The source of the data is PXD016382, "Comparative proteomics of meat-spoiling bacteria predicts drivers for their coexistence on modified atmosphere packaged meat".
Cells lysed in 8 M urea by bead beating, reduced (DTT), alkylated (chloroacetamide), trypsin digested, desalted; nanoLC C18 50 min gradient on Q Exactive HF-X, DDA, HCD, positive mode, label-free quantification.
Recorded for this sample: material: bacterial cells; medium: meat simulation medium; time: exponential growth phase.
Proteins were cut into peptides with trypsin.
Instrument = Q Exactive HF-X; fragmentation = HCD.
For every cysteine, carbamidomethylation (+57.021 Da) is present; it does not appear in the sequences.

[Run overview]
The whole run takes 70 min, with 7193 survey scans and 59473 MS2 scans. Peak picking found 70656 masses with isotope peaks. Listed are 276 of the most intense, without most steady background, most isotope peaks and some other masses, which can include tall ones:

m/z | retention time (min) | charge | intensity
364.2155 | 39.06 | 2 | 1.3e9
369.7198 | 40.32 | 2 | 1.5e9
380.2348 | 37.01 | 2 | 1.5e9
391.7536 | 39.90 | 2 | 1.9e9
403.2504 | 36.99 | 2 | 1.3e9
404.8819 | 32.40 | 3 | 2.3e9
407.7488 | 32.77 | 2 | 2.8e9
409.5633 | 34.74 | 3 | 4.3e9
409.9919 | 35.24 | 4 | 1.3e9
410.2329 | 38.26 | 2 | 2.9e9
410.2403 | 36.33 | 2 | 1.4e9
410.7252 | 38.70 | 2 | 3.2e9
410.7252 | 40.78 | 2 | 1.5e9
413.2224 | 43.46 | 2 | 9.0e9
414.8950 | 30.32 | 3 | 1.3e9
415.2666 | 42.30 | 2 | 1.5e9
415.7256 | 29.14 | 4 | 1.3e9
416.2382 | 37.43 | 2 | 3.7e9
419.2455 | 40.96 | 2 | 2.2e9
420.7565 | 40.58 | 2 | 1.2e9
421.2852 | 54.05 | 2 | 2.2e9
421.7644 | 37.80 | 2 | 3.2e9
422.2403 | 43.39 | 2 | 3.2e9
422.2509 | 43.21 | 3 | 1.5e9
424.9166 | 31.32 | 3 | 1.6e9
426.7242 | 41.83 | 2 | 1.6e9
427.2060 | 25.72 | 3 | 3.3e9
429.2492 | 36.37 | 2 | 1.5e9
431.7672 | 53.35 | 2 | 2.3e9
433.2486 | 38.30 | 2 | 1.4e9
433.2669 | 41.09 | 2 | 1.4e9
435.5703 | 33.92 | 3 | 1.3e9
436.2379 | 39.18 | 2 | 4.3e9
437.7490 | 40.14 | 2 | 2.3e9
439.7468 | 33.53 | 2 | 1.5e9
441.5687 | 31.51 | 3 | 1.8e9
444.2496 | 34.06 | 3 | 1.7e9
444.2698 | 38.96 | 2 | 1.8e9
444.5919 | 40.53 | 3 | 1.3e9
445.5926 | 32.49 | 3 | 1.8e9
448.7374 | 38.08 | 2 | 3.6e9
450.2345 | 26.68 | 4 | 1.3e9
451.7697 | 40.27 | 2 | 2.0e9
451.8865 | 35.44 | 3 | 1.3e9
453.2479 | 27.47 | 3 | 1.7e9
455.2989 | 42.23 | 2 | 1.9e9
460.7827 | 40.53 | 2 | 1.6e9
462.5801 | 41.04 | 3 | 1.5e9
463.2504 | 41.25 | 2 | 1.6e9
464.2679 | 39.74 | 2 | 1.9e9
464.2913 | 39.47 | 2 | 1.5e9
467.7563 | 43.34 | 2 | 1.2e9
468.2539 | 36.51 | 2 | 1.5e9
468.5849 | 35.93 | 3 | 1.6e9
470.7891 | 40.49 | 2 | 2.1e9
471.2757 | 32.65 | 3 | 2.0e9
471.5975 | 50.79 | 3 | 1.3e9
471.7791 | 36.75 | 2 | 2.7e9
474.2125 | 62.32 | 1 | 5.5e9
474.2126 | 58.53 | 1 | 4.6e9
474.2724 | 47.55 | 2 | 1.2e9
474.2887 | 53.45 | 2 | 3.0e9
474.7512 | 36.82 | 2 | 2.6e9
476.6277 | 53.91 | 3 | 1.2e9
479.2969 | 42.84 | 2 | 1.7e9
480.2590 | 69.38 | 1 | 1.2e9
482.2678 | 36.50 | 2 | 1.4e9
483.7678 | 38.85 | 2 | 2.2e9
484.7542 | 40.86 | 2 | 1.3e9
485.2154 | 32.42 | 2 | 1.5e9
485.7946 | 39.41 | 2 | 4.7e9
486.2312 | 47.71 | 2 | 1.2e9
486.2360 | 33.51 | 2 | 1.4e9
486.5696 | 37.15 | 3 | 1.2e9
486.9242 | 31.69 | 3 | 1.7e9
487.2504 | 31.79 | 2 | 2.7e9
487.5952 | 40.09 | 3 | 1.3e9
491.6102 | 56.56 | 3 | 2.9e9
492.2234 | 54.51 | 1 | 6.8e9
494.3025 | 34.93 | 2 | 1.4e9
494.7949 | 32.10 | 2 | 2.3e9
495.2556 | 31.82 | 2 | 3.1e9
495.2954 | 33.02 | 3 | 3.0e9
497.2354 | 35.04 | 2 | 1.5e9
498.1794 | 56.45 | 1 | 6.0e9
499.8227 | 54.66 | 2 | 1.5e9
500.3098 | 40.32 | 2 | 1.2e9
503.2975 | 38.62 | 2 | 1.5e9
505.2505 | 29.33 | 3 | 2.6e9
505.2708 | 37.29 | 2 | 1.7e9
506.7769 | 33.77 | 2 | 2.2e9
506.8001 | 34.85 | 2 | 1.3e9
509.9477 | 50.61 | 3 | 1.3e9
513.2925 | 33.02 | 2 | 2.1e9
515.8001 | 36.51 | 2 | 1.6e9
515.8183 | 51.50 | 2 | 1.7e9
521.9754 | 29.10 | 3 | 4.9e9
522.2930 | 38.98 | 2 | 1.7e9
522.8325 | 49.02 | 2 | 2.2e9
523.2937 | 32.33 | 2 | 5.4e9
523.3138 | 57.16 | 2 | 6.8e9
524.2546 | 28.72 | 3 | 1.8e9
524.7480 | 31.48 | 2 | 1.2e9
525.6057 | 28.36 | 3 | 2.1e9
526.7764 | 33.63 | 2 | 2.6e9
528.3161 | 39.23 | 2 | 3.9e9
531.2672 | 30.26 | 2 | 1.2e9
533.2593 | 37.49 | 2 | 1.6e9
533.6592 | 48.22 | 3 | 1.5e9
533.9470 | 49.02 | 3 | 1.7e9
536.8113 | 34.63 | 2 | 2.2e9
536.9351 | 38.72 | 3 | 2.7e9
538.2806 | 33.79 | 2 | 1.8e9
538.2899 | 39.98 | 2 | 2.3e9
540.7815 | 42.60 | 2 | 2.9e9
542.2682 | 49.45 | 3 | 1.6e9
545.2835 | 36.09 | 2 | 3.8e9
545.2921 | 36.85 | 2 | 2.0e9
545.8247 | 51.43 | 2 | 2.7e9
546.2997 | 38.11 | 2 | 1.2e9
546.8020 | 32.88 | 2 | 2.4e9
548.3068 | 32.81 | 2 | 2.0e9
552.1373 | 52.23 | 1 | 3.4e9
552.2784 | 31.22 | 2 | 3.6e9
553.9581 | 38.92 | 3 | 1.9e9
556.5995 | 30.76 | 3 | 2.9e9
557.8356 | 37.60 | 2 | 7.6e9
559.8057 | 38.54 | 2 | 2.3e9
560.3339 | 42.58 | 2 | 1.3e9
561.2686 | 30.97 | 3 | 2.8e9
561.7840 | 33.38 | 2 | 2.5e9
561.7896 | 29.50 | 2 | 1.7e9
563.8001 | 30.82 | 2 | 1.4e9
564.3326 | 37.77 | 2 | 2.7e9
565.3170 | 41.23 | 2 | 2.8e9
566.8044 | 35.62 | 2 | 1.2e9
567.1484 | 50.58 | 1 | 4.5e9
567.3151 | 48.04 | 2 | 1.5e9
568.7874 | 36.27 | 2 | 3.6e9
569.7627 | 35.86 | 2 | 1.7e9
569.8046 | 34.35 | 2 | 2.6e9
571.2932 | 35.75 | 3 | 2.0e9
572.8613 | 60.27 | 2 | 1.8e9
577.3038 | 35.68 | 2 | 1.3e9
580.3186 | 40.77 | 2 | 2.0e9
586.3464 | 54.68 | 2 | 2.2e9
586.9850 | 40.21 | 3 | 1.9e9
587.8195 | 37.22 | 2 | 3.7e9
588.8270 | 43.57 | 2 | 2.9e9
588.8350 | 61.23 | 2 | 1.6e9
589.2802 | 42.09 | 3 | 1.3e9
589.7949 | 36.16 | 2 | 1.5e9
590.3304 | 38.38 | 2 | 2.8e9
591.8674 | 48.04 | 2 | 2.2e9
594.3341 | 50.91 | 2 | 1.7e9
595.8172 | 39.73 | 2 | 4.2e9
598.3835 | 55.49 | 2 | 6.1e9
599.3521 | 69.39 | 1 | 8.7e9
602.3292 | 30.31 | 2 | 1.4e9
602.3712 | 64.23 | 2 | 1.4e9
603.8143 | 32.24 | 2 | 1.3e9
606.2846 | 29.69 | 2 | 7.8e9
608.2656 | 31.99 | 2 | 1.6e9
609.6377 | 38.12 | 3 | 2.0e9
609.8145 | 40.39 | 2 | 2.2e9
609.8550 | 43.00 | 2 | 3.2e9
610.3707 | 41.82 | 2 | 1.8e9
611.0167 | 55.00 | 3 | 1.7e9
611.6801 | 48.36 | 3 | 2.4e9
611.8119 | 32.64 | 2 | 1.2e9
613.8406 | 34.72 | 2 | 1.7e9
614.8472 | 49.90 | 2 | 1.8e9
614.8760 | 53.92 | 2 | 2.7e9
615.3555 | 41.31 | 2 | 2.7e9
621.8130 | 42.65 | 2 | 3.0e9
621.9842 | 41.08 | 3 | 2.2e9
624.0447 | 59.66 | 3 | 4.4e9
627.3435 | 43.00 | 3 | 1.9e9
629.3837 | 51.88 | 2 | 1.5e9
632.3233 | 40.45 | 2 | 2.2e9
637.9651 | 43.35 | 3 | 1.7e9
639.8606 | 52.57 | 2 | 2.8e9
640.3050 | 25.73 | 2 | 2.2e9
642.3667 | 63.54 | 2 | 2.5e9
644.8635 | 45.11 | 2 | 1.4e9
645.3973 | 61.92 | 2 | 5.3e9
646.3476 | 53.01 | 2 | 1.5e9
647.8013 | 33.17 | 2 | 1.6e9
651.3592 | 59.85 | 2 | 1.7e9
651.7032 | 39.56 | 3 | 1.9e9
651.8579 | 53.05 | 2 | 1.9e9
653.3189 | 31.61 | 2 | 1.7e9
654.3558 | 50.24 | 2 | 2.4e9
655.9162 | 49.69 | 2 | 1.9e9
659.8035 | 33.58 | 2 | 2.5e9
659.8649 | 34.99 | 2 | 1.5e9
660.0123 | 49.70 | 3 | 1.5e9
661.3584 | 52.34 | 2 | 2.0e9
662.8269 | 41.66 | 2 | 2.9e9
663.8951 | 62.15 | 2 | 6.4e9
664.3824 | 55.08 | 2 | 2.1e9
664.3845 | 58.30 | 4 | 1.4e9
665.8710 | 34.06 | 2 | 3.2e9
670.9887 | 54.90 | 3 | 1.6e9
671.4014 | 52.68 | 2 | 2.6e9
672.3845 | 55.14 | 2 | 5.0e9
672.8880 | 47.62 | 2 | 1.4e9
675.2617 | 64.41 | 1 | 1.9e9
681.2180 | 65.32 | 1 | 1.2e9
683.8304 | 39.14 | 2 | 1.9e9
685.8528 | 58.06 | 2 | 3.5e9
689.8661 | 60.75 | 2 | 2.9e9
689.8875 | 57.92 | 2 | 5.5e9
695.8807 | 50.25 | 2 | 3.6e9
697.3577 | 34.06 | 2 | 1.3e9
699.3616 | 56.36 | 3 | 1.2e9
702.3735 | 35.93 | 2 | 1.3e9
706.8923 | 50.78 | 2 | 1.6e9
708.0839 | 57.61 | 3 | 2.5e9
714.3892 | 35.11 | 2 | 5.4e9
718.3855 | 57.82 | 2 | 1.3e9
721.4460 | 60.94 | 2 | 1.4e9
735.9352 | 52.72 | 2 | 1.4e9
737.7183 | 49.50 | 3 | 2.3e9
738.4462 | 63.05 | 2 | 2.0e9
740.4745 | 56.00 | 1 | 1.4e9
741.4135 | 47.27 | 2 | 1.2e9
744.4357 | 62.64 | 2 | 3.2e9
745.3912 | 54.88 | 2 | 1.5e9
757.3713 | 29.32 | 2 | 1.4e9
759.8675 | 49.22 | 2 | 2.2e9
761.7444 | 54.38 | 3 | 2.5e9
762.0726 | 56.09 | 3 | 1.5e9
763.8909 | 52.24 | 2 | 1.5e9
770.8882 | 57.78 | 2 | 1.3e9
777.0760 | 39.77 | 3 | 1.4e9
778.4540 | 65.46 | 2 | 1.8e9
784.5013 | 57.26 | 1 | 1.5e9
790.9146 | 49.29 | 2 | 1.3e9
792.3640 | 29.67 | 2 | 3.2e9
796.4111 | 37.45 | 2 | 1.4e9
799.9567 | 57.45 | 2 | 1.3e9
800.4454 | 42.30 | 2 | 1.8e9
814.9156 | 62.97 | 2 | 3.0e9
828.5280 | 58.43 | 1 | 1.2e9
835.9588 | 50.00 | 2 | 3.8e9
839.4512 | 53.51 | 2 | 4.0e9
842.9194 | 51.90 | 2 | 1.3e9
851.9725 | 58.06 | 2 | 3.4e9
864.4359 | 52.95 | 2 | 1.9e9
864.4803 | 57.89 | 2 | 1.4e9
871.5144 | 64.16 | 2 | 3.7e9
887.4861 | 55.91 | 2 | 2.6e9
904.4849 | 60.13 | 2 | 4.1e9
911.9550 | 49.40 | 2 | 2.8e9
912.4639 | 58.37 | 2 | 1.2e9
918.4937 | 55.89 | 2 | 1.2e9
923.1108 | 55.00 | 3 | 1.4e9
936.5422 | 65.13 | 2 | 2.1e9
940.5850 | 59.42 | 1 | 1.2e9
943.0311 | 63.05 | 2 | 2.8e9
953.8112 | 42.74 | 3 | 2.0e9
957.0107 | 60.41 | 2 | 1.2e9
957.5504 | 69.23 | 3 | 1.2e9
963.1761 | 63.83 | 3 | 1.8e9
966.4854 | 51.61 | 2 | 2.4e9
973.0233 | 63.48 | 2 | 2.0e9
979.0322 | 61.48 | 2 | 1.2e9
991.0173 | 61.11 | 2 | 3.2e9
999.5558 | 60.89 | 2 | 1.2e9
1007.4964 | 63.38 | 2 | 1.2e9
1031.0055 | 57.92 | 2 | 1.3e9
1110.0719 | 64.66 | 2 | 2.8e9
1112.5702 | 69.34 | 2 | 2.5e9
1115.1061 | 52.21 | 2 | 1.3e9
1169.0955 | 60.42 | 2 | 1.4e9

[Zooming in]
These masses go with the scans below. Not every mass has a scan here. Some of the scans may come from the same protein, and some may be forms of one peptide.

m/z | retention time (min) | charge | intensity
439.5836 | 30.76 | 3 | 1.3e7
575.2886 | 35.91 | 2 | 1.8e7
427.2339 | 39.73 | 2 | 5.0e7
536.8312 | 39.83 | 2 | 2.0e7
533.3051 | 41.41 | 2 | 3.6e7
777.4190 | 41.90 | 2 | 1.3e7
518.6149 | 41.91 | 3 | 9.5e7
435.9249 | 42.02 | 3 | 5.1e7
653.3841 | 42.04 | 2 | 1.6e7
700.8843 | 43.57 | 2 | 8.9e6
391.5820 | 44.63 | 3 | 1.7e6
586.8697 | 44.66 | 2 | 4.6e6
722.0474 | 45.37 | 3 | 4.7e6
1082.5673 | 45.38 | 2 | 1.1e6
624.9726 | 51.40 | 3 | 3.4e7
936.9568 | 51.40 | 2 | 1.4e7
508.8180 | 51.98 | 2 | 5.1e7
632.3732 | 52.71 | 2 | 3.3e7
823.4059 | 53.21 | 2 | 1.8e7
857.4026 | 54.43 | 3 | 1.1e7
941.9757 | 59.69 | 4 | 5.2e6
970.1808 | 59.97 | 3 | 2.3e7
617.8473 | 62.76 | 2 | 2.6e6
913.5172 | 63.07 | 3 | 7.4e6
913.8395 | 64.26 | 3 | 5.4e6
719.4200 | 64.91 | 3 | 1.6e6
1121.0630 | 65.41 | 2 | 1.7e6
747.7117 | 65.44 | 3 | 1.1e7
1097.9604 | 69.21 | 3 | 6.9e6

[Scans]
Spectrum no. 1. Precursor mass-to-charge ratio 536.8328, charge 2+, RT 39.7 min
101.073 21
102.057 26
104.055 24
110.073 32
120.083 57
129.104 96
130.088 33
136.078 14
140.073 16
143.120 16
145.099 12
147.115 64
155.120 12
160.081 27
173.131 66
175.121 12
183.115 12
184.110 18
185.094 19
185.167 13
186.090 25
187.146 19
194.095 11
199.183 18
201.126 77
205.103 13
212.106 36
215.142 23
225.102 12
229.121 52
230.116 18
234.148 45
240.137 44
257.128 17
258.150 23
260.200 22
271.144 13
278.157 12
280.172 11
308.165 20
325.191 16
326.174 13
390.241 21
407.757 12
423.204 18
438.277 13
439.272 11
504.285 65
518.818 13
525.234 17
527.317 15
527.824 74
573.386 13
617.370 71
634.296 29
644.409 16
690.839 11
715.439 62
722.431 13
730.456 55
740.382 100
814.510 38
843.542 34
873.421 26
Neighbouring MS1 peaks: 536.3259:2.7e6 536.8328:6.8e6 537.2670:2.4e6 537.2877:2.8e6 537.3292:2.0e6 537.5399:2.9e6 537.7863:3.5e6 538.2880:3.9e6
Suggested sequence: QTILINGVSK
Assignment confidence: probable
Source protein: Aminotransferase (CKN69_10395, A0A7Z8CXB5)
Fragment assignments: y1 at 147.12, y2 at 234.15, y4 at 390.24, y5 at 504.29, y6 at 617.37, y7 at 730.46, y8 at 843.54, b2 at 230.12, y1-H2O at 129.10, y1-NH3 at 130.09, b2-H2O at 212.11, b3-H2O at 325.19, b3-NH3 at 326.17, b4-H2O at 438.28, b7-H2O at 722.43, a1 at 101.07, parent-H2O++ at 527.82, int(NGV) at 271.14

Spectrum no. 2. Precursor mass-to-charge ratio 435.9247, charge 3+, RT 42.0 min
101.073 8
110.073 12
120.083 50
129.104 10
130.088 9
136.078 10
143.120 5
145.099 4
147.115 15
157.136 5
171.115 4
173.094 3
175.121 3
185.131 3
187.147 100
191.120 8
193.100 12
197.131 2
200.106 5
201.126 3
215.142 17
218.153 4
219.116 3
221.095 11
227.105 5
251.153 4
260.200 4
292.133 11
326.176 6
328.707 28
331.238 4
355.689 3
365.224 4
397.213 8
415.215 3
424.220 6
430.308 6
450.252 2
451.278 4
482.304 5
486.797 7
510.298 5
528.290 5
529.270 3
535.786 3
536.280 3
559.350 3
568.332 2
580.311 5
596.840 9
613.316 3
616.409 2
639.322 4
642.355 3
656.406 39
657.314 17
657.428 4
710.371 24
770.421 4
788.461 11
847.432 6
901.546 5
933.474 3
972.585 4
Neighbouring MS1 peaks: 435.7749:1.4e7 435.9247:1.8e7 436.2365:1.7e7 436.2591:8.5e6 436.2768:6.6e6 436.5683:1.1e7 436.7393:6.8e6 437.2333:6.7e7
Suggested sequence: IGYALGDKDIIK
Assignment confidence: secure
Source protein: Aminotransferase (CKN69_10395, A0A7Z8CXB5)
Fragment assignments: y1 at 147.12, y2 at 260.20, y3++ at 187.15, y5 at 616.41, y7 at 788.46, y8 at 901.55, y8++ at 451.28, y9 at 972.59, y9++ at 486.80, y10++ at 568.33, y11++ at 596.84, b2 at 171.12, b9 at 933.47, y1-H2O at 129.10, y1-NH3 at 130.09, a2 at 143.12, int(GYA) at 292.13, Imm-Y at 136.08
Further peaks fit a co-eluting peptide: TLPEVALK, charge 2, m/z 435.77; its peaks: b2 at 215.14, y3 at 331.24, y4 at 430.31, y5 at 559.35, y6 at 656.41

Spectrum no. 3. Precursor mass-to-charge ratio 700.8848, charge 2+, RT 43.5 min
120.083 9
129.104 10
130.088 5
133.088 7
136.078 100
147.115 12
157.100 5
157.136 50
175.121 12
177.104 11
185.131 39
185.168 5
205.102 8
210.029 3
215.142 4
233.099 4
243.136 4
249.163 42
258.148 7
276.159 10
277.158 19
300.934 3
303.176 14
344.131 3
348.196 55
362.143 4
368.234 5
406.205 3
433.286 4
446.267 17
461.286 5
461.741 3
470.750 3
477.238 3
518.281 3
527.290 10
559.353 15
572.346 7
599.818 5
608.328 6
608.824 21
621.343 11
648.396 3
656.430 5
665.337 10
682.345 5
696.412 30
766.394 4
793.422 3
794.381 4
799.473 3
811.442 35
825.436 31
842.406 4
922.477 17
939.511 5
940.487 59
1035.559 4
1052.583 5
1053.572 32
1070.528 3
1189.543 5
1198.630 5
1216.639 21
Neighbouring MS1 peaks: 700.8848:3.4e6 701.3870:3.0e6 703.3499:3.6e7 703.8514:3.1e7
Suggested sequence: not identified

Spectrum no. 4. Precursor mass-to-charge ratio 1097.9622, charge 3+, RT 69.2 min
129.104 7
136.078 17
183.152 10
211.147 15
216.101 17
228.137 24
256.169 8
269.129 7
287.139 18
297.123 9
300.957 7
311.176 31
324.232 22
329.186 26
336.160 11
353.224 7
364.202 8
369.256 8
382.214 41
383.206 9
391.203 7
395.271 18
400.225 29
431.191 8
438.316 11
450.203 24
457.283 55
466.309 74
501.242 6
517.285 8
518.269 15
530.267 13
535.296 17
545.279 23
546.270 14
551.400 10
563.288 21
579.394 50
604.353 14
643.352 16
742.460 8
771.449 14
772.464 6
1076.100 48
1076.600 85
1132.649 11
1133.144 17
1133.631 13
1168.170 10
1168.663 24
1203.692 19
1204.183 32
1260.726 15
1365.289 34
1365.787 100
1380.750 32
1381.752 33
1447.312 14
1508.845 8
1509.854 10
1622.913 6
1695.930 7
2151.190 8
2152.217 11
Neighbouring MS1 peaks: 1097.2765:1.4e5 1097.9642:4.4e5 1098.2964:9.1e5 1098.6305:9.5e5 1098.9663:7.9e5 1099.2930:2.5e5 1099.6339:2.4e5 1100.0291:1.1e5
Suggested sequence: LNTAYPLLAAIPGFEVIKPQGAFYLFPNVK
Assignment confidence: probable
Source protein: Aminotransferase (CKN69_10395, A0A7Z8CXB5)
Fragment assignments: y4 at 457.28, y5 at 604.35, y12 at 1380.75, y13 at 1508.85, y19 at 2151.19, y19++ at 1076.10, y20++ at 1132.65, y21++ at 1168.17, y25++ at 1365.29, b2 at 228.14, b3 at 329.19, b4 at 400.23, b5 at 563.29, b22++ at 1133.14, y1-H2O at 129.10, b3-H2O at 311.18, b4-H2O at 382.21, b5-H2O at 545.28, a5 at 535.30, int(LAA) at 256.17, int(NTA-H2O) at 269.13, int(NTA) at 287.14, int(PLL) at 324.23, int(TAY) at 336.16, int(AAIP) at 353.22, int(LLAA) at 369.26, int(PLLA) at 395.27, int(VIKP) at 438.32, int(NTAY) at 450.20, int(PLLAA) at 466.31, int(PGFEV) at 530.27, int(PLLAAI) at 579.39, int(PGFEVI) at 643.35, Imm-Y at 136.08, y19++ isotope at 1076.60, y21++ isotope at 1168.66, y25++ isotope at 1365.79, y12 isotope at 1381.75, y13 isotope at 1509.85

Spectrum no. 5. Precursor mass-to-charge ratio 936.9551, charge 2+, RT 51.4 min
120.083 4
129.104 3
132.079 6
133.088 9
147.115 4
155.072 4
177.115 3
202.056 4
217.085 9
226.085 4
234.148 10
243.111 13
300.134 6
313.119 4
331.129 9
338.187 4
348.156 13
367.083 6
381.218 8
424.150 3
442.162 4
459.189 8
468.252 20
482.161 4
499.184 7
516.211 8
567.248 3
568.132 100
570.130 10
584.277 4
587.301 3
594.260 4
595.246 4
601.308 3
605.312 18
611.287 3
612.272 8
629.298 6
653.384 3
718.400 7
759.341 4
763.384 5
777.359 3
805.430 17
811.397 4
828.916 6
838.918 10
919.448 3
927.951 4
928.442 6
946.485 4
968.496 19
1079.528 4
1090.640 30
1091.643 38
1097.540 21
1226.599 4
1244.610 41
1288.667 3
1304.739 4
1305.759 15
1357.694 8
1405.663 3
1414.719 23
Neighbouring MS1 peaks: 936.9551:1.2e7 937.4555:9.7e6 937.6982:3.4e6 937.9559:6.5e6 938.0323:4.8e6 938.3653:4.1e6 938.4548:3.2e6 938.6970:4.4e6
Suggested sequence: TDNQGLFEYSLHSFSK
Assignment confidence: secure
Source protein: tRNA (guanine-N(7)-)-methyltransferase (trmB, A0A2R7ZZ66)
Fragment assignments: y1 at 147.12, y2 at 234.15, y3 at 381.22, y4 at 468.25, y5 at 605.31, y6 at 718.40, y7 at 805.43, y8 at 968.50, y9 at 1097.54, y10 at 1244.61, y11 at 1357.69, y12 at 1414.72, y14++ at 828.92, b2 at 217.09, b3 at 331.13, b4 at 459.19, b5 at 516.21, b6 at 629.30, b12 at 1405.66, y1-H2O at 129.10, y5-H2O at 587.30, y9-H2O at 1079.53, y10-H2O at 1226.60, y13-NH3++ at 763.38, b3-H2O at 313.12, b4-NH3 at 442.16, b5-NH3 at 499.18, b6-H2O at 611.29, b6-NH3 at 612.27, b7-NH3 at 759.34, parent-H2O++ at 927.95, parent-NH3++ at 928.44, int(NQ) at 243.11, int(NQG) at 300.13, int(SLH) at 338.19, Imm-F at 120.08

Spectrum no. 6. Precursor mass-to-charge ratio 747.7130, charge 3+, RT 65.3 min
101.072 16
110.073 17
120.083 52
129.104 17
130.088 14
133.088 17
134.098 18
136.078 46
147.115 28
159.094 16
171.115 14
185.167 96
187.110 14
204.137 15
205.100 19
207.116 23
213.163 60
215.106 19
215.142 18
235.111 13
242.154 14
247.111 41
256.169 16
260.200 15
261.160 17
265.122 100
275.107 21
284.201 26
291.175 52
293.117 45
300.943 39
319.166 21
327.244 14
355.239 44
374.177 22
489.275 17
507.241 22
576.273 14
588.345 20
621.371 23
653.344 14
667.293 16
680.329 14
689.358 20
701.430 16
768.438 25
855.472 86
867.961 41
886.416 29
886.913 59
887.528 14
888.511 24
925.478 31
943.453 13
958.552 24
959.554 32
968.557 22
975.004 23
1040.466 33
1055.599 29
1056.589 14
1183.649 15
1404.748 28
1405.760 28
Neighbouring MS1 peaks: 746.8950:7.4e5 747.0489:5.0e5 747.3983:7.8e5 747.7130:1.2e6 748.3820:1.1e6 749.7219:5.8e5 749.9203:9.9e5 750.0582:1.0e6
Suggested sequence: EYVDPSHMVQSLSFFDVIK
Assignment confidence: secure
Source protein: DUF956 family protein (MX635_12650, A0A2R8A4C9)
Fragment assignments: y1 at 147.12, y2 at 260.20, y5 at 621.37, y6 at 768.44, y7 at 855.47, y8 at 968.56, y9 at 1055.60, y10 at 1183.65, y15++ at 867.96, y16++ at 925.48, y17++ at 975.00, b2 at 293.12, y1-H2O at 129.10, y1-NH3 at 130.09, b2-H2O at 275.11, b3-H2O at 374.18, b9-H2O at 1040.47, a2 at 265.12, int(PSHMVQ) at 680.33, Imm-Q at 101.07, Imm-H at 110.07, Imm-F at 120.08, Imm-Y at 136.08
Further peaks fit a co-eluting peptide: FGSGWAWLVLDGGK, charge 2, m/z 746.89; its peaks: y2 at 204.14, b2 at 205.10, y3 at 261.16, y5 at 489.28, y6 at 588.35, y7 at 701.43, y9 at 958.55

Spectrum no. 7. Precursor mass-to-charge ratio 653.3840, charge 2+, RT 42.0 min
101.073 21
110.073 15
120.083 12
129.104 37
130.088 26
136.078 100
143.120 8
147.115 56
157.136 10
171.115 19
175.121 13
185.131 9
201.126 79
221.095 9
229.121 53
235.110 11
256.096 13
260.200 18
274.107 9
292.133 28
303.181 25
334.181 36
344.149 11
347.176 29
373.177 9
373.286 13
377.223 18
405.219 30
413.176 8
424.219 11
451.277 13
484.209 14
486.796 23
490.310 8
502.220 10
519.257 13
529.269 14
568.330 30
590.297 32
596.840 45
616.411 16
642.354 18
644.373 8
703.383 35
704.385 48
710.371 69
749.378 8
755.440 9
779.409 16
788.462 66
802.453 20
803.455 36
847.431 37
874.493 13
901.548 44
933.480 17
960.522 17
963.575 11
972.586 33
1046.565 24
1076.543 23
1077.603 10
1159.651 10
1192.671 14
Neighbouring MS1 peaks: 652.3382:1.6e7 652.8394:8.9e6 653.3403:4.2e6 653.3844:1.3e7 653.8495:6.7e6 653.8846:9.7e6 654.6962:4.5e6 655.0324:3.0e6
The same neutral mass as scan 2, at another charge and at about the same time. The peaks in common include that scan's y5, y7, y8, y8++, y9, y9++, y10++ and y11++.
Suggested sequence: IGYALGDKDIIK
Assignment confidence: secure
Source protein: Aminotransferase (CKN69_10395, A0A7Z8CXB5)
Fragment assignments: y1 at 147.12, y2 at 260.20, y3 at 373.29, y5 at 616.41, y7 at 788.46, y8 at 901.55, y8++ at 451.28, y9 at 972.59, y9++ at 486.80, y10++ at 568.33, y11 at 1192.67, y11++ at 596.84, b2 at 171.12, b3 at 334.18, b4 at 405.22, b9 at 933.48, b10 at 1046.57, b11 at 1159.65, y1-H2O at 129.10, y1-NH3 at 130.09, a2 at 143.12, a4 at 377.22, parent-H2O++ at 644.37, int(AL-CO) at 157.14, int(AL) at 185.13, int(GY) at 221.10, int(YA) at 235.11, int(GYA) at 292.13, Imm-Y at 136.08
Further peaks fit a co-eluting peptide: DIDSAVIATDAGR, charge 2, m/z 652.34; its peaks: y1 at 175.12, b2 at 229.12, y3 at 303.18, b3 at 344.15, b5 at 502.22, y5 at 519.26, y6 at 590.30, y7 at 703.38, y8 at 802.45, y10 at 960.52

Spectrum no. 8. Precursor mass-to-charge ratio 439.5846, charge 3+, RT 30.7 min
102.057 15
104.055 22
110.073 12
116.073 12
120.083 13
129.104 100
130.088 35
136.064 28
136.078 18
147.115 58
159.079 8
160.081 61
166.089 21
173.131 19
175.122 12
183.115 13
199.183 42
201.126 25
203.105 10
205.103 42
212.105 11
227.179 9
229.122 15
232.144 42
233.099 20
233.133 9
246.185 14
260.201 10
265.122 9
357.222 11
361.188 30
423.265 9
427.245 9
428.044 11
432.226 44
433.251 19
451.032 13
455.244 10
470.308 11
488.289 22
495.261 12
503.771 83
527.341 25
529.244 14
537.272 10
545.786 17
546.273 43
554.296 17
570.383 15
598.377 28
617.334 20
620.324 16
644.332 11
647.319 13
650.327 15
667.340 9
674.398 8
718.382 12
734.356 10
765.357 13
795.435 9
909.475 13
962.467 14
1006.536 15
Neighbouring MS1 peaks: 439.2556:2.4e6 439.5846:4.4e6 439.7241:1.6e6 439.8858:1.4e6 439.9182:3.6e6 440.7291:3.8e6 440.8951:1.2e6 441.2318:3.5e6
Suggested sequence: IIKDLSTNAEGR
Assignment confidence: secure
Source protein: Hypoxanthine phosphoribosyltransferase (hpt, A0A2R8A3R4)
Fragment assignments: y1 at 175.12, y2 at 232.14, y3 at 361.19, y4 at 432.23, y5 at 546.27, y6 at 647.32, y7 at 734.36, y9 at 962.47, y10++ at 545.79, b2 at 227.18, b4 at 470.31, y5-NH3 at 529.24, y5-NH3++ at 265.12, y10-NH3++ at 537.27, a2 at 199.18, Imm-E at 102.06
Further peaks fit a co-eluting peptide: IRVTGATENNLK, charge 3, m/z 439.26; its peaks: y1 at 147.12, y2 at 260.20, y4 at 488.29, b5 at 527.34, b6 at 598.38, y5 at 617.33, y6 at 718.38

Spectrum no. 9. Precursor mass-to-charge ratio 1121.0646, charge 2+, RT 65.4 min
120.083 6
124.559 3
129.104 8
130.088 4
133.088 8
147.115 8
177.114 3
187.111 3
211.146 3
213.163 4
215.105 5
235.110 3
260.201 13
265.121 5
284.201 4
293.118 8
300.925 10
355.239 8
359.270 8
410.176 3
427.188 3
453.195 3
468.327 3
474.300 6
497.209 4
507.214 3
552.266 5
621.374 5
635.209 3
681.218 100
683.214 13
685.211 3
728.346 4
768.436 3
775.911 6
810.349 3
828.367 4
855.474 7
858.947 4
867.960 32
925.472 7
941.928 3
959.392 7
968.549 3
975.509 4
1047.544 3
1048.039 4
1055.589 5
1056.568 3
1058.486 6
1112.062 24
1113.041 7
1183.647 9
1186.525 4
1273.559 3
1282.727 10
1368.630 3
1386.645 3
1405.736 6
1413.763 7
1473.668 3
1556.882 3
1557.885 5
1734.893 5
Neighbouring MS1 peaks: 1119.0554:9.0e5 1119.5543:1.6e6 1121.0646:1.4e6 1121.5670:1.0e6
Same neutral mass as scan 6, in a different charge state and at about the same time. Recurring here: scan 6's y5, y6, y7, y8, y9, y10, y15++ and y16++.
Suggested sequence: EYVDPSHMVQSLSFFDVIK
Assignment confidence: secure
Source protein: DUF956 family protein (MX635_12650, A0A2R8A4C9)
Fragment assignments: y1 at 147.12, y2 at 260.20, y3 at 359.27, y4 at 474.30, y5 at 621.37, y6 at 768.44, y7 at 855.47, y8 at 968.55, y9 at 1055.59, y10 at 1183.65, y11 at 1282.73, y12 at 1413.76, y13++ at 775.91, y15 at 1734.89, y15++ at 867.96, y16++ at 925.47, b2 at 293.12, b4 at 507.21, b7 at 828.37, b8 at 959.39, b9 at 1058.49, b10 at 1186.53, b11 at 1273.56, b12 at 1386.65, b13 at 1473.67, b16++ at 941.93, y1-H2O at 129.10, y1-NH3 at 130.09, y15-H2O++ at 858.95, y18-H2O++ at 1047.54, y18-NH3++ at 1048.04, b7-H2O at 810.35, b12-H2O at 1368.63, b13-H2O++ at 728.35, a2 at 265.12, parent-H2O++ at 1112.06, int(VD-CO) at 187.11, int(VI) at 213.16, int(VD) at 215.11, int(SF) at 235.11, int(FFD) at 410.18, int(PSHM) at 453.20, int(SFFD) at 497.21, int(PSHMV) at 552.27, Imm-F at 120.08

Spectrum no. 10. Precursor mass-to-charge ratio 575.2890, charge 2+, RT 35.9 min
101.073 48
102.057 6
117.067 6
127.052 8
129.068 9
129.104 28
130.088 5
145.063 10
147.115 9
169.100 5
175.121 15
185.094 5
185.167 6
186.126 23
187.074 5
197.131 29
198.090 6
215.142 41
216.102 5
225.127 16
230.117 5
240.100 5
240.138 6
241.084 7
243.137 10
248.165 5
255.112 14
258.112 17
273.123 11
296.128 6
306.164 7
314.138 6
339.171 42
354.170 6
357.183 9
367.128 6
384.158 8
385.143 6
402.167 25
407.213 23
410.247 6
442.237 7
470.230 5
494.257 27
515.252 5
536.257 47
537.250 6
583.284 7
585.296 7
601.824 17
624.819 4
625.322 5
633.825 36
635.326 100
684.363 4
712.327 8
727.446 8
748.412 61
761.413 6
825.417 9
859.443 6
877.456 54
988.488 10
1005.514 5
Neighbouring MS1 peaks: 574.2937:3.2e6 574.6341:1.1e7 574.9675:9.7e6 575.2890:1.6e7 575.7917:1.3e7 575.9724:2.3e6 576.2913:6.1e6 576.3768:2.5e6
Suggested sequence: GSQEIVETMR
Assignment confidence: secure
Source protein: Aminotransferase (CKN69_10395, A0A7Z8CXB5)
Fragment assignments: y1 at 175.12, y2 at 306.16, y3 at 407.21, y4 at 536.26, y5 at 635.33, y6 at 748.41, y7 at 877.46, y8 at 1005.51, b2 at 145.06, b3 at 273.12, b4 at 402.17, b5 at 515.25, y7-H2O at 859.44, y8-NH3 at 988.49, y8-H2O++ at 494.26, b2-H2O at 127.05, b3-H2O at 255.11, b4-H2O at 384.16, b4-NH3 at 385.14, a2 at 117.07, int(SQ-H2O) at 198.09, int(SQ) at 216.10, int(QE-CO) at 230.12, int(QE-H2O) at 240.10, int(QE) at 258.11, Imm-Q at 101.07, Imm-E at 102.06
Further peaks fit a co-eluting peptide: EINVPSEKLESTM(ox)TK, charge 3, m/z 574.63; its peaks: y1 at 147.12, b2 at 243.14, y2 at 248.17, b3 at 357.18, y5 at 583.28, y6 at 712.33, y7 at 825.42

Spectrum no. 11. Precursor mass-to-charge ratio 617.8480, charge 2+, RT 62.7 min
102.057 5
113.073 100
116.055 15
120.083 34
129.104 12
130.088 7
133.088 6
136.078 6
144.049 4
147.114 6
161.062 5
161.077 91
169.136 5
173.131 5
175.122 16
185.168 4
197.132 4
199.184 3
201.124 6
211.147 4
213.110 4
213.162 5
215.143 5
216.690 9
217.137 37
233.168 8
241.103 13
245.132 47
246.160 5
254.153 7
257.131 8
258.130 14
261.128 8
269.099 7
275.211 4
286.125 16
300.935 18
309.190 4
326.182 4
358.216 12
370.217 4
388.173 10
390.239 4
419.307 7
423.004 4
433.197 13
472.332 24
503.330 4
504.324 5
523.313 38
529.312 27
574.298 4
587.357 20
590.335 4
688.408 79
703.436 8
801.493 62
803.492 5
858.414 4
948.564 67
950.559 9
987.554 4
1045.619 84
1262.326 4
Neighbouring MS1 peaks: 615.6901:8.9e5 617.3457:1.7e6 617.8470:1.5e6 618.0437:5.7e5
Suggested sequence: no peptide assigned

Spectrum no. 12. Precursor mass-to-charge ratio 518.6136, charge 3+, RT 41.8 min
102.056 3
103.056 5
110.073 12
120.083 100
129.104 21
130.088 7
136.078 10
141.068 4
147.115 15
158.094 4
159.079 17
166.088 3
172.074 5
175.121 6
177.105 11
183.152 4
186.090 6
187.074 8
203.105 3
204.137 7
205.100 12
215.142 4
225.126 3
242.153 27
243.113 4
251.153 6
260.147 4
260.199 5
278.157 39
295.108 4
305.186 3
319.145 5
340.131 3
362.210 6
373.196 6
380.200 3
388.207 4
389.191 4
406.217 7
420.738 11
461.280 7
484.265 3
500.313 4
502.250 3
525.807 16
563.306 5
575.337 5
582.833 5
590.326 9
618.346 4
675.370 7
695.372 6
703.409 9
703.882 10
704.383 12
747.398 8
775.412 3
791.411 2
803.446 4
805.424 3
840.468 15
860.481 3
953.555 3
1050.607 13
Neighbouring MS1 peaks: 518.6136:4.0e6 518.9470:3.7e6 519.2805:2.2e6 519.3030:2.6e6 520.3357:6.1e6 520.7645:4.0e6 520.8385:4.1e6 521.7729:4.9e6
Suggested sequence: FGNANPIHIEVGTGK
Assignment confidence: secure
Source protein: tRNA (guanine-N(7)-)-methyltransferase (trmB, A0A2R7ZZ66)
Fragment assignments: y1 at 147.12, y2 at 204.14, y3 at 305.19, y4 at 362.21, y5 at 461.28, y6 at 590.33, y7 at 703.41, y8 at 840.47, y8++ at 420.74, y9 at 953.56, y10 at 1050.61, y10++ at 525.81, y11++ at 582.83, y12++ at 618.35, y13++ at 675.37, y14++ at 703.88, b2 at 205.10, b3 at 319.15, y1-H2O at 129.10, y1-NH3 at 130.09, y14-NH3++ at 695.37, a2 at 177.11, int(GT-H2O) at 141.07, int(NA-CO) at 158.09, int(GT) at 159.08, int(GN) at 172.07, int(NA) at 186.09, int(GNA) at 243.11, int(IH) at 251.15, int(HIE) at 380.20, Imm-E at 102.06, Imm-H at 110.07, Imm-F at 120.08, y14++ isotope at 704.38

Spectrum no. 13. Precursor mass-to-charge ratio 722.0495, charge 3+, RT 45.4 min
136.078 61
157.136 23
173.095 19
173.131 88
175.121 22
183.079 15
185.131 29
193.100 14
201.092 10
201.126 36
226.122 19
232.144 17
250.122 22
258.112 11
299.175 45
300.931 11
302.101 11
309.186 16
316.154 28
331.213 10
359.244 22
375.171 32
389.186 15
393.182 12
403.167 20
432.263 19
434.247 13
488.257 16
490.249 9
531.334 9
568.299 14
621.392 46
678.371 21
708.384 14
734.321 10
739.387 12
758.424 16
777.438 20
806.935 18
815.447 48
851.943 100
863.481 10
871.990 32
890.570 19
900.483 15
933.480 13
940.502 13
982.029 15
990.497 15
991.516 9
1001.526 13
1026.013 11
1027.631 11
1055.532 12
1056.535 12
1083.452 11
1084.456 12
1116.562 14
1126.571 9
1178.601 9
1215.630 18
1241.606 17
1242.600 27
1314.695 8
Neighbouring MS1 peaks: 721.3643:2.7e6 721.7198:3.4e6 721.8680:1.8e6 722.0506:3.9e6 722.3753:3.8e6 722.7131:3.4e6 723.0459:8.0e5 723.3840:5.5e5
Suggested sequence: IANYPQYVVDTPEKWQGR
Assignment confidence: probable
Source protein: tRNA (guanine-N(7)-)-methyltransferase (trmB, A0A2R7ZZ66)
Fragment assignments: y1 at 175.12, y2 at 232.14, y7 at 900.48, y8 at 1001.53, y9 at 1116.56, y10 at 1215.63, y11 at 1314.70, y12++ at 739.39, y14++ at 851.94, y15++ at 933.48, y16++ at 990.50, y17++ at 1026.01, b2 at 185.13, b3 at 299.18, a2 at 157.14, int(VDT) at 316.15, int(NYP) at 375.17, int(YPQ) at 389.19, int(PQYV) at 488.26, Imm-Y at 136.08

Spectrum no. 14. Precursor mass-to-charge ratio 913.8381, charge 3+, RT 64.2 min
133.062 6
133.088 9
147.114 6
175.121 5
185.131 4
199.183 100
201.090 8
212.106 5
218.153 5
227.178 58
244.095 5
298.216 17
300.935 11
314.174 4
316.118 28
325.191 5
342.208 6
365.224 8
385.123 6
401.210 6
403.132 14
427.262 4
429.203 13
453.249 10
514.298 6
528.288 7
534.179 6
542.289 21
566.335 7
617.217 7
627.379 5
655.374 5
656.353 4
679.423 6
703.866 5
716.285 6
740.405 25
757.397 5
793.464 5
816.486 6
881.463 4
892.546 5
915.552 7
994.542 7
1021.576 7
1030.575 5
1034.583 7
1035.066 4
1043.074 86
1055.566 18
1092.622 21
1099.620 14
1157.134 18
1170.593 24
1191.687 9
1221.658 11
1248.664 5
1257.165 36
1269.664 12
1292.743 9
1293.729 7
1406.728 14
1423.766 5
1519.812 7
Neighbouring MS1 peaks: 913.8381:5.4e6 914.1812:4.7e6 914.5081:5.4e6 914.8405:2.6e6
Suggested sequence: LIAEDLPNLQLLHVN(deam)GGALTQYFAK
Assignment confidence: secure
Source protein: tRNA (guanine-N(7)-)-methyltransferase (trmB, A0A2R7ZZ66)
Fragment assignments: y1 at 147.11, y2 at 218.15, y3 at 365.22, y4 at 528.29, y5 at 656.35, y6 at 757.40, y10 at 1055.57, y11 at 1170.59, y12 at 1269.66, y13 at 1406.73, y13++ at 703.87, y14 at 1519.81, y18++ at 994.54, y19++ at 1043.07, y20++ at 1099.62, y21++ at 1157.13, y22++ at 1221.66, y23++ at 1257.17, b2 at 227.18, b3 at 298.22, b4 at 427.26, b5 at 542.29, b6 at 655.37, y23-NH3++ at 1248.66, a2 at 199.18, a6 at 627.38, int(IA) at 185.13, int(AE) at 201.09, int(PN) at 212.11, int(IAE) at 314.17, int(AED) at 316.12, int(LPN) at 325.19, int(IAED) at 429.20, int(PNLQ) at 453.25, int(PNLQL) at 566.34, int(PNLQLL) at 679.42

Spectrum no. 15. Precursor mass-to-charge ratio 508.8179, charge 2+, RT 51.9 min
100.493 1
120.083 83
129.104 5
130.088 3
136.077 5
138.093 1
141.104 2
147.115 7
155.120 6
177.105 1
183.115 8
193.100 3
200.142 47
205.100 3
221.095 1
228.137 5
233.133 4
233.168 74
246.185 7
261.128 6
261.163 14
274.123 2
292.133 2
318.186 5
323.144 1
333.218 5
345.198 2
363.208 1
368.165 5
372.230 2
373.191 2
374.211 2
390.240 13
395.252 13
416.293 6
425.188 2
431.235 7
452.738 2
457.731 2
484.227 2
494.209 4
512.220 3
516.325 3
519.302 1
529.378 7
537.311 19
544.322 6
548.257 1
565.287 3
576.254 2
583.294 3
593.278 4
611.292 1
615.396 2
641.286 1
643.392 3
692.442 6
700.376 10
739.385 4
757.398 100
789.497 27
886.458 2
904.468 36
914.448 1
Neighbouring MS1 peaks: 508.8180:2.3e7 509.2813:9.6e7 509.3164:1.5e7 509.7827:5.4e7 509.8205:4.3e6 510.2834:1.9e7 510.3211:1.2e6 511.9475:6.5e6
Suggested sequence: NLPYIGIVK
Assignment confidence: secure
Source protein: Hypoxanthine phosphoribosyltransferase (hpt, A0A2R8A3R4)
Fragment assignments: y1 at 147.12, y2 at 246.19, y4 at 416.29, y5 at 529.38, y6 at 692.44, y7 at 789.50, y7++ at 395.25, b2 at 228.14, y1-H2O at 129.10, y1-NH3 at 130.09, a2 at 200.14, int(LPY) at 374.21, int(PYIG) at 431.24, int(PYIGI) at 544.32, int(PYIGIV) at 643.39, Imm-Y at 136.08
Further peaks fit a co-eluting peptide: LFGYFGSVK, charge 2, m/z 509.28; its peaks: b2 at 261.16, b3 at 318.19, y3 at 333.22, y4 at 390.24, y5 at 537.31, y6 at 700.38, y7 at 757.40, y8 at 904.47

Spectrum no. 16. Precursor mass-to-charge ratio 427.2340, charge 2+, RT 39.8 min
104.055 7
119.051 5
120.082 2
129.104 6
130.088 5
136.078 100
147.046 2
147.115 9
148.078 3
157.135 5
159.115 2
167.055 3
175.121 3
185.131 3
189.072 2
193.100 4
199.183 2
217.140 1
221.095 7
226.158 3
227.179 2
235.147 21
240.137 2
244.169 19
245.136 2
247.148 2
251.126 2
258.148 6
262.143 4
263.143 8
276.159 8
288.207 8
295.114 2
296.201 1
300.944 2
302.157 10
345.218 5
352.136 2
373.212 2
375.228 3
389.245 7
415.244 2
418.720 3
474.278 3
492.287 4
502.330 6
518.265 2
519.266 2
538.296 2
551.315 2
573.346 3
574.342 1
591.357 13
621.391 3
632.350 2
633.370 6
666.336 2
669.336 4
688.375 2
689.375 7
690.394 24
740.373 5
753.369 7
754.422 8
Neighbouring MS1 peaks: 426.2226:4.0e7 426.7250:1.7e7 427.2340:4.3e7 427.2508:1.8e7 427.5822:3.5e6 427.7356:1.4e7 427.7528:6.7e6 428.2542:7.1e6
Suggested sequence: YGMLIEK
Assignment confidence: secure
Source protein: tRNA (guanine-N(7)-)-methyltransferase (trmB, A0A2R7ZZ66)
Fragment assignments: y1 at 147.12, y2 at 276.16, y3 at 389.25, y4 at 502.33, y5 at 633.37, y6 at 690.39, b2 at 221.10, b3 at 352.14, y1-H2O at 129.10, y1-NH3 at 130.09, y2-H2O at 258.15, a2 at 193.10, parent-NH3++ at 418.72, int(GM) at 189.07, int(LI-CO) at 199.18, int(ML-CO) at 217.14, int(LI) at 227.18, int(ML) at 245.14, int(GML) at 302.16, int(GMLI) at 415.24, Imm-M at 104.06, Imm-Y at 136.08

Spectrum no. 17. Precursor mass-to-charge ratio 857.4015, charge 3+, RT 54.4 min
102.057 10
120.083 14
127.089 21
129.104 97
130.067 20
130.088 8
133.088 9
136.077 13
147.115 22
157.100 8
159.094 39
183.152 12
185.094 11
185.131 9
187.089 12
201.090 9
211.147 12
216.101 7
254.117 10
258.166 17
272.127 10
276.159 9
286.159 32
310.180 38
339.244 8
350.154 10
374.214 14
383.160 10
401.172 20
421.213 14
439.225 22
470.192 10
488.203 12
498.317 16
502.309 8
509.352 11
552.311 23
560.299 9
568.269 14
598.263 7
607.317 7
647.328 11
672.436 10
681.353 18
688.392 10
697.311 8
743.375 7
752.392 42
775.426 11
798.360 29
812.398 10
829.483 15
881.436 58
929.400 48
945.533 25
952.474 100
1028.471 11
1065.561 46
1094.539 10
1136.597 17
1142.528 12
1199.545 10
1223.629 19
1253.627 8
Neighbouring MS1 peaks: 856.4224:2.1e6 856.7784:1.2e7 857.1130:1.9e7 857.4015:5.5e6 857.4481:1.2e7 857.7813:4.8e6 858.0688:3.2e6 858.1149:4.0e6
Suggested sequence: VWLNLHESDFEGNVMTEYEEK selected as M+1
Assignment confidence: probable
Source protein: tRNA (guanine-N(7)-)-methyltransferase (trmB, A0A2R7ZZ66)
Fragment assignments: y1 at 147.12, y2 at 276.16, y4 at 568.27, y5 at 697.31, y6 at 798.36, y7 at 929.40, y8 at 1028.47, y10 at 1199.55, y19++ at 1142.53, b2 at 286.16, b9 at 1094.54, y1-H2O at 129.10, y1-NH3 at 130.09, y2-NH3++ at 130.07, a2 at 258.17, Imm-E at 102.06, Imm-F at 120.08, Imm-Y at 136.08, Imm-W at 159.09

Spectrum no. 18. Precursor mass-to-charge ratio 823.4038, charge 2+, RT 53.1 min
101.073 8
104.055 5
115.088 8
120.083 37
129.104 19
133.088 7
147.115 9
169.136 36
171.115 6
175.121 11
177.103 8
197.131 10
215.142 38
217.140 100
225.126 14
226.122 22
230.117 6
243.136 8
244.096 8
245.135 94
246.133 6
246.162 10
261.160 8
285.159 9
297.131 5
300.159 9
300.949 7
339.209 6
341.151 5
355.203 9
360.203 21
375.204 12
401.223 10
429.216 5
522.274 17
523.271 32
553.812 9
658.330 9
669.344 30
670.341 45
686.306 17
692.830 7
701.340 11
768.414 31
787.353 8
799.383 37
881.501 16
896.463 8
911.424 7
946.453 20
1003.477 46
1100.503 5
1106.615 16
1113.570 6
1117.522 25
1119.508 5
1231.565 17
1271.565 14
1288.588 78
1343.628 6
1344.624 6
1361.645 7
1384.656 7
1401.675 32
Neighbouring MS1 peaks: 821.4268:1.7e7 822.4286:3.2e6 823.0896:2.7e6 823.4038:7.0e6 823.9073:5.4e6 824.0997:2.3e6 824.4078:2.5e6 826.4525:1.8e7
Suggested sequence: IMIGNNGFEFYNAR
Assignment confidence: secure
Source protein: DUF956 family protein (MX635_12650, A0A2R8A4C9)
Fragment assignments: y1 at 175.12, y2 at 246.16, y3 at 360.20, y4 at 523.27, y5 at 670.34, y6 at 799.38, y7 at 946.45, y8 at 1003.48, y9 at 1117.52, y10 at 1231.57, y11 at 1288.59, y12 at 1401.68, y12++ at 701.34, b2 at 245.14, y9-NH3 at 1100.50, y11-NH3 at 1271.57, y12-NH3 at 1384.66, y12-NH3++ at 692.83, a2 at 217.14, int(IG) at 171.12, int(IGN) at 285.16, Imm-M at 104.06, Imm-F at 120.08

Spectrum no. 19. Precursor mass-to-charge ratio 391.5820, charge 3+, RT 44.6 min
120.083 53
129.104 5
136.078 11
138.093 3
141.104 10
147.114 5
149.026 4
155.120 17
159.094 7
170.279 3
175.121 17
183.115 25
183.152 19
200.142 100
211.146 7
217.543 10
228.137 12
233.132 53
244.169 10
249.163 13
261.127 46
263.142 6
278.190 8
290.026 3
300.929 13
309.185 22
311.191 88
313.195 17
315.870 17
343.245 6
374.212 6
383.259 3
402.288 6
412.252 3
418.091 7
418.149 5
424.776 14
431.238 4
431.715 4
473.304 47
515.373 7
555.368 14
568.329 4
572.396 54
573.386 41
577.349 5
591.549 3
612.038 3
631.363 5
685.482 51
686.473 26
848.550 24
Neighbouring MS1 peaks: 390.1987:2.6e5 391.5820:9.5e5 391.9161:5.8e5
Compared with scan 15, this peptide measures about 156.10 Da heavier. Recurring here: scan 15's b2. Shifted by that mass, divided by the ion's charge: that scan's y2 to 402.29 (y3 here), y4 to 572.40 (y5 here), y5 to 685.48 (y6 here), y6 to 848.55 (y7 here), y7++ to 473.30 (y8++ here).
Suggested sequence: NLPYIGIVKR
Assignment confidence: secure
Source protein: Hypoxanthine phosphoribosyltransferase (hpt, A0A2R8A3R4)
Fragment assignments: y1 at 175.12, y3 at 402.29, y4 at 515.37, y5 at 572.40, y6 at 685.48, y6++ at 343.25, y7 at 848.55, y7++ at 424.78, y8++ at 473.30, y8+++ at 315.87, b2 at 228.14, y5-NH3 at 555.37, y5-NH3++ at 278.19, a2 at 200.14, int(LPY) at 374.21, int(PYIG) at 431.24, Imm-Y at 136.08

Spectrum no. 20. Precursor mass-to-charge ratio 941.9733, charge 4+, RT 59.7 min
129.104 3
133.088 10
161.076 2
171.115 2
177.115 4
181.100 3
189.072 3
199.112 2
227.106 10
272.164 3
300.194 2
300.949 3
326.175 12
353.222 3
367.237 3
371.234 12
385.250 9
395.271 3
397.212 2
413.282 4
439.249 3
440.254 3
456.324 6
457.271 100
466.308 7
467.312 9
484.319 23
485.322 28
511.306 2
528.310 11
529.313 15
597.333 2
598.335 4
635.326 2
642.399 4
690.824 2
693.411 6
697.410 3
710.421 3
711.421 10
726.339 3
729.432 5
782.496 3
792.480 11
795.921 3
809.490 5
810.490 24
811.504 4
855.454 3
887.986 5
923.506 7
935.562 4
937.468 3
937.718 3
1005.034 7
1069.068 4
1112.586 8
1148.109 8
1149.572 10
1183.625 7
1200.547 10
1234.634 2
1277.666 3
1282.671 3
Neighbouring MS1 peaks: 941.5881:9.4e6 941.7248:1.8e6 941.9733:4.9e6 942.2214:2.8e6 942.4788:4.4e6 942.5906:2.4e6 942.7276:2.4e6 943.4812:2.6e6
Suggested sequence: GMIDVASHSTSNPTAASQYAAIEALKGSQEIVETMR selected as M+1
Assignment confidence: probable
Source protein: Aminotransferase (CKN69_10395, A0A7Z8CXB5)
Fragment assignments: y5 at 635.33, y10 at 1149.57, y11 at 1277.67, y14++ at 795.92, y16++ at 887.99, y17++ at 923.51, y18++ at 1005.03, y19++ at 1069.07, y20++ at 1112.59, y21++ at 1148.11, y22++ at 1183.63, y24++ at 1282.67, y24+++ at 855.45, b2 at 189.07, b12 at 1200.55, b14-H2O++ at 690.82, b15-H2O++ at 726.34, a2 at 161.08, parent-NH3++++ at 937.47, parent-NH3++++ isotope at 937.72

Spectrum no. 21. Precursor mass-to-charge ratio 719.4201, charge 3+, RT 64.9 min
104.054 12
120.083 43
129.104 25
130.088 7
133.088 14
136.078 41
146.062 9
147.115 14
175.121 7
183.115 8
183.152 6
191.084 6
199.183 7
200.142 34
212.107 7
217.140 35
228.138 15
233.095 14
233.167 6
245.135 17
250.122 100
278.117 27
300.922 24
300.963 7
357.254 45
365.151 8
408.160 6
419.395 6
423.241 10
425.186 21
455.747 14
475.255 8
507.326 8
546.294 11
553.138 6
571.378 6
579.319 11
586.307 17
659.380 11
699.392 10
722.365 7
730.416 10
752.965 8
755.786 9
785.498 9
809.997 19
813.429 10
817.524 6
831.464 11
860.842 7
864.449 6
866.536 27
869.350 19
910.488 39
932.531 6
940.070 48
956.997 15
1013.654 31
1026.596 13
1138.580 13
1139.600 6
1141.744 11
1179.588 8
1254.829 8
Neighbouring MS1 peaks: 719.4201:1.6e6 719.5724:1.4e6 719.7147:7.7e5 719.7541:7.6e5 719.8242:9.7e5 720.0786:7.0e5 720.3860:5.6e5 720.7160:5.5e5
Suggested sequence: NYFLNSYIKPVSFLLPIK
Assignment confidence: secure
Source protein: ATP synthase subunit a (atpB, A0A2R7ZZ38)
Fragment assignments: y1 at 147.12, y3 at 357.25, y7 at 817.52, y9 at 1013.65, y9++ at 507.33, y10 at 1141.74, y10++ at 571.38, y11 at 1254.83, y13++ at 752.97, y14++ at 810.00, y15++ at 866.54, y16++ at 940.07, b2 at 278.12, b3 at 425.19, y1-H2O at 129.10, y1-NH3 at 130.09, b3-NH3 at 408.16, a2 at 250.12, int(LN-CO) at 200.14, int(LN) at 228.14, int(NSY) at 365.15, Imm-F at 120.08, Imm-Y at 136.08
Further peaks fit a co-eluting peptide: MLADIAVHDAAAFTALAEQAK, charge 3, m/z 719.72; its peaks: b2 at 245.14, y4 at 475.26, y5 at 546.29, y6 at 659.38, y7 at 730.42, y8 at 831.46

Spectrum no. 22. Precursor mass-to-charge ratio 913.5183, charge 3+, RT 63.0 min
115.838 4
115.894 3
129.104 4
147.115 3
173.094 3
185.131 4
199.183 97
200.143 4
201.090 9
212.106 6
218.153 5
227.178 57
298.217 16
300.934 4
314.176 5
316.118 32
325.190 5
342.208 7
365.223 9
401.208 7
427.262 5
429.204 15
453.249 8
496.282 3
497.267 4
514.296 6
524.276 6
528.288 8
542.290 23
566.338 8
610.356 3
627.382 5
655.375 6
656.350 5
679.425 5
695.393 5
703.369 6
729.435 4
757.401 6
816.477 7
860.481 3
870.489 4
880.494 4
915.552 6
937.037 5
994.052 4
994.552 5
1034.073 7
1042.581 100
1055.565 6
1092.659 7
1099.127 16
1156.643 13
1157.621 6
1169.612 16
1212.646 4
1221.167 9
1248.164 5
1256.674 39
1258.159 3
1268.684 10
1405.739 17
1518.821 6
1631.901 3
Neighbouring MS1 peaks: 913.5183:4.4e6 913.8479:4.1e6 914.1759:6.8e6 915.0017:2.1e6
Relative to scan 14, the neutral mass is about 0.96 Da lighter. The peaks in common include that scan's b6, y1, y2, y3, y4, y5, y6 and y10. Moved by the same mass, divided by the ion's charge: that scan's y11 to 1169.61, y12 to 1268.68, y13 to 1405.74, y14 to 1518.82, y18++ to 994.05.
Suggested sequence: LIAEDLPNLQLLHVNGGALTQYFAK
Assignment confidence: secure
Source protein: tRNA (guanine-N(7)-)-methyltransferase (trmB, A0A2R7ZZ66)
Fragment assignments: y1 at 147.12, y2 at 218.15, y3 at 365.22, y4 at 528.29, y5 at 656.35, y6 at 757.40, y7 at 870.49, y10 at 1055.57, y11 at 1169.61, y12 at 1268.68, y13 at 1405.74, y13++ at 703.37, y14 at 1518.82, y15 at 1631.90, y16++ at 880.49, y17++ at 937.04, y18++ at 994.05, y19++ at 1042.58, y20++ at 1099.13, y21++ at 1156.64, y22++ at 1221.17, y23++ at 1256.67, b2 at 227.18, b3 at 298.22, b4 at 427.26, b5 at 542.29, b6 at 655.38, y1-H2O at 129.10, y2-H2O at 200.14, y19-NH3++ at 1034.07, y22-NH3++ at 1212.65, y23-NH3++ at 1248.16, b5-H2O at 524.28, a2 at 199.18, a5 at 514.30, a6 at 627.38, int(AE-CO) at 173.09, int(IA) at 185.13, int(AE) at 201.09, int(PN) at 212.11, int(IAE) at 314.18, int(AED) at 316.12, int(LPN) at 325.19, int(IAED) at 429.20, int(PNLQ) at 453.25, int(PNLQL) at 566.34, int(PNLQLL) at 679.43, y18++ isotope at 994.55

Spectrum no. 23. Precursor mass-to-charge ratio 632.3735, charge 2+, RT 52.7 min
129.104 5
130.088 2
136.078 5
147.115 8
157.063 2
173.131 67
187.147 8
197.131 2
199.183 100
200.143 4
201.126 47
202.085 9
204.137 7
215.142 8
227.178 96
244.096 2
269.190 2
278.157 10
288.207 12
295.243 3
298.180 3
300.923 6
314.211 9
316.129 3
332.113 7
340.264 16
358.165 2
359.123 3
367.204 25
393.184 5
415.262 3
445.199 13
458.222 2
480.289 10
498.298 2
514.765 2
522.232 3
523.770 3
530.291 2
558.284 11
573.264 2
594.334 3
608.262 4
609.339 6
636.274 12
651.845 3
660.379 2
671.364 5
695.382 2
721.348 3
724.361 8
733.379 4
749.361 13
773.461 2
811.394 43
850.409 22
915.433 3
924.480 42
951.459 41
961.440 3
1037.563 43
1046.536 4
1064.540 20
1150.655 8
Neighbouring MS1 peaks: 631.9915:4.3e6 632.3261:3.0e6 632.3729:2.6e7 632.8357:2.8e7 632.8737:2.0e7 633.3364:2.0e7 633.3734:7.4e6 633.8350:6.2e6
Suggested sequence: ILIISDEIYGK
Assignment confidence: secure
Source protein: Aminotransferase (CKN69_10395, A0A7Z8CXB5)
Fragment assignments: y1 at 147.12, y2 at 204.14, y3 at 367.20, y4 at 480.29, y5 at 609.34, y6 at 724.36, y7 at 811.39, y8 at 924.48, y9 at 1037.56, y10 at 1150.66, b2 at 227.18, b3 at 340.26, y1-H2O at 129.10, y1-NH3 at 130.09, a2 at 199.18, int(SDE) at 332.11, int(DEI) at 358.17, int(ISDE) at 445.20, Imm-Y at 136.08
Further peaks fit a co-eluting peptide: SLLTTLNEDMK, charge 2, m/z 632.84; its peaks: b2 at 201.13, y2 at 278.16, b3 at 314.21, y3 at 393.18, b4 at 415.26, y4 at 522.23, y5 at 636.27, y6 at 749.36, y7 at 850.41, y8 at 951.46, y9 at 1064.54

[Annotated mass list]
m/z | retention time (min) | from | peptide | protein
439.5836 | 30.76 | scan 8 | IIKDLSTNAEGR | hpt
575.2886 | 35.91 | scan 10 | GSQEIVETMR | Aminotransferase (A0A7Z8CXB5)
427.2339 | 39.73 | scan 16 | YGMLIEK | trmB
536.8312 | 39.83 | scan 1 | QTILINGVSK | Aminotransferase (A0A7Z8CXB5)
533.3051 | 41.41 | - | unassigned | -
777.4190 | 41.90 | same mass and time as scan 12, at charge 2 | FGNANPIHIEVGTGK | trmB
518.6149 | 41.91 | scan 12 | FGNANPIHIEVGTGK | trmB
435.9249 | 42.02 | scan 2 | IGYALGDKDIIK | Aminotransferase (A0A7Z8CXB5)
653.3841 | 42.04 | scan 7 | IGYALGDKDIIK | Aminotransferase (A0A7Z8CXB5)
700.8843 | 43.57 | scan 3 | unassigned | -
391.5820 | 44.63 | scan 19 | NLPYIGIVKR | hpt
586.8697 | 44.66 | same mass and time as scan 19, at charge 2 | NLPYIGIVKR | hpt
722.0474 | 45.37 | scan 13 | IANYPQYVVDTPEKWQGR | trmB
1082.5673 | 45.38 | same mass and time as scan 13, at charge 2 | IANYPQYVVDTPEKWQGR | trmB
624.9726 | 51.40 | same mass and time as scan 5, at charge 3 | TDNQGLFEYSLHSFSK | trmB
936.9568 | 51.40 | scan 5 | TDNQGLFEYSLHSFSK | trmB
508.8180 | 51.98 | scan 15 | NLPYIGIVK | hpt
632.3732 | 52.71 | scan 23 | ILIISDEIYGK | Aminotransferase (A0A7Z8CXB5)
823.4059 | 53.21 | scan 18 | IMIGNNGFEFYNAR | DUF956 family protein (A0A2R8A4C9)
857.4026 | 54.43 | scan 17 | VWLNLHESDFEGNVMTEYEEK selected as M+1 | trmB
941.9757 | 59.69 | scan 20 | GMIDVASHSTSNPTAASQYAAIEALKGSQEIVETMR selected as M+1 | Aminotransferase (A0A7Z8CXB5)
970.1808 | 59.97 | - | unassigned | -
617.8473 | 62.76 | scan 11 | unassigned | -
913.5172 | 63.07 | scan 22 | LIAEDLPNLQLLHVNGGALTQYFAK | trmB
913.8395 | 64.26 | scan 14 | LIAEDLPNLQLLHVN(deam)GGALTQYFAK | trmB
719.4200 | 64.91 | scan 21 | NYFLNSYIKPVSFLLPIK | atpB
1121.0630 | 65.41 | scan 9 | EYVDPSHMVQSLSFFDVIK | DUF956 family protein (A0A2R8A4C9)
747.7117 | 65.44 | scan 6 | EYVDPSHMVQSLSFFDVIK | DUF956 family protein (A0A2R8A4C9)
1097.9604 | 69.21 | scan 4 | LNTAYPLLAAIPGFEVIKPQGAFYLFPNVK | Aminotransferase (A0A7Z8CXB5)

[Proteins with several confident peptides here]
- Scans 1, 2, 4, 7, 10, 20 and 23: 6 peptides of Aminotransferase (CKN69_10395, A0A7Z8CXB5). These scans cover residues 199-209, 230-239, 248-295 and 302-331 of its 397 residues.
- Scans 5, 12, 13, 14, 16, 17 and 22: 6 peptides of tRNA (guanine-N(7)-)-methyltransferase (trmB, A0A2R7ZZ66). These scans cover residues 13-30, 35-49, 82-106 and 153-196 of its 214 residues.
- Scans 6, 9 and 18: 2 peptides of DUF956 family protein (MX635_12650, A0A2R8A4C9). These scans cover residues 27-40 and 96-114 of its 126 residues.
- Scans 8, 15 and 19: 3 peptides of Hypoxanthine phosphoribosyltransferase (hpt, A0A2R8A3R4). These scans cover residues 81-92 and 165-174 of its 178 residues.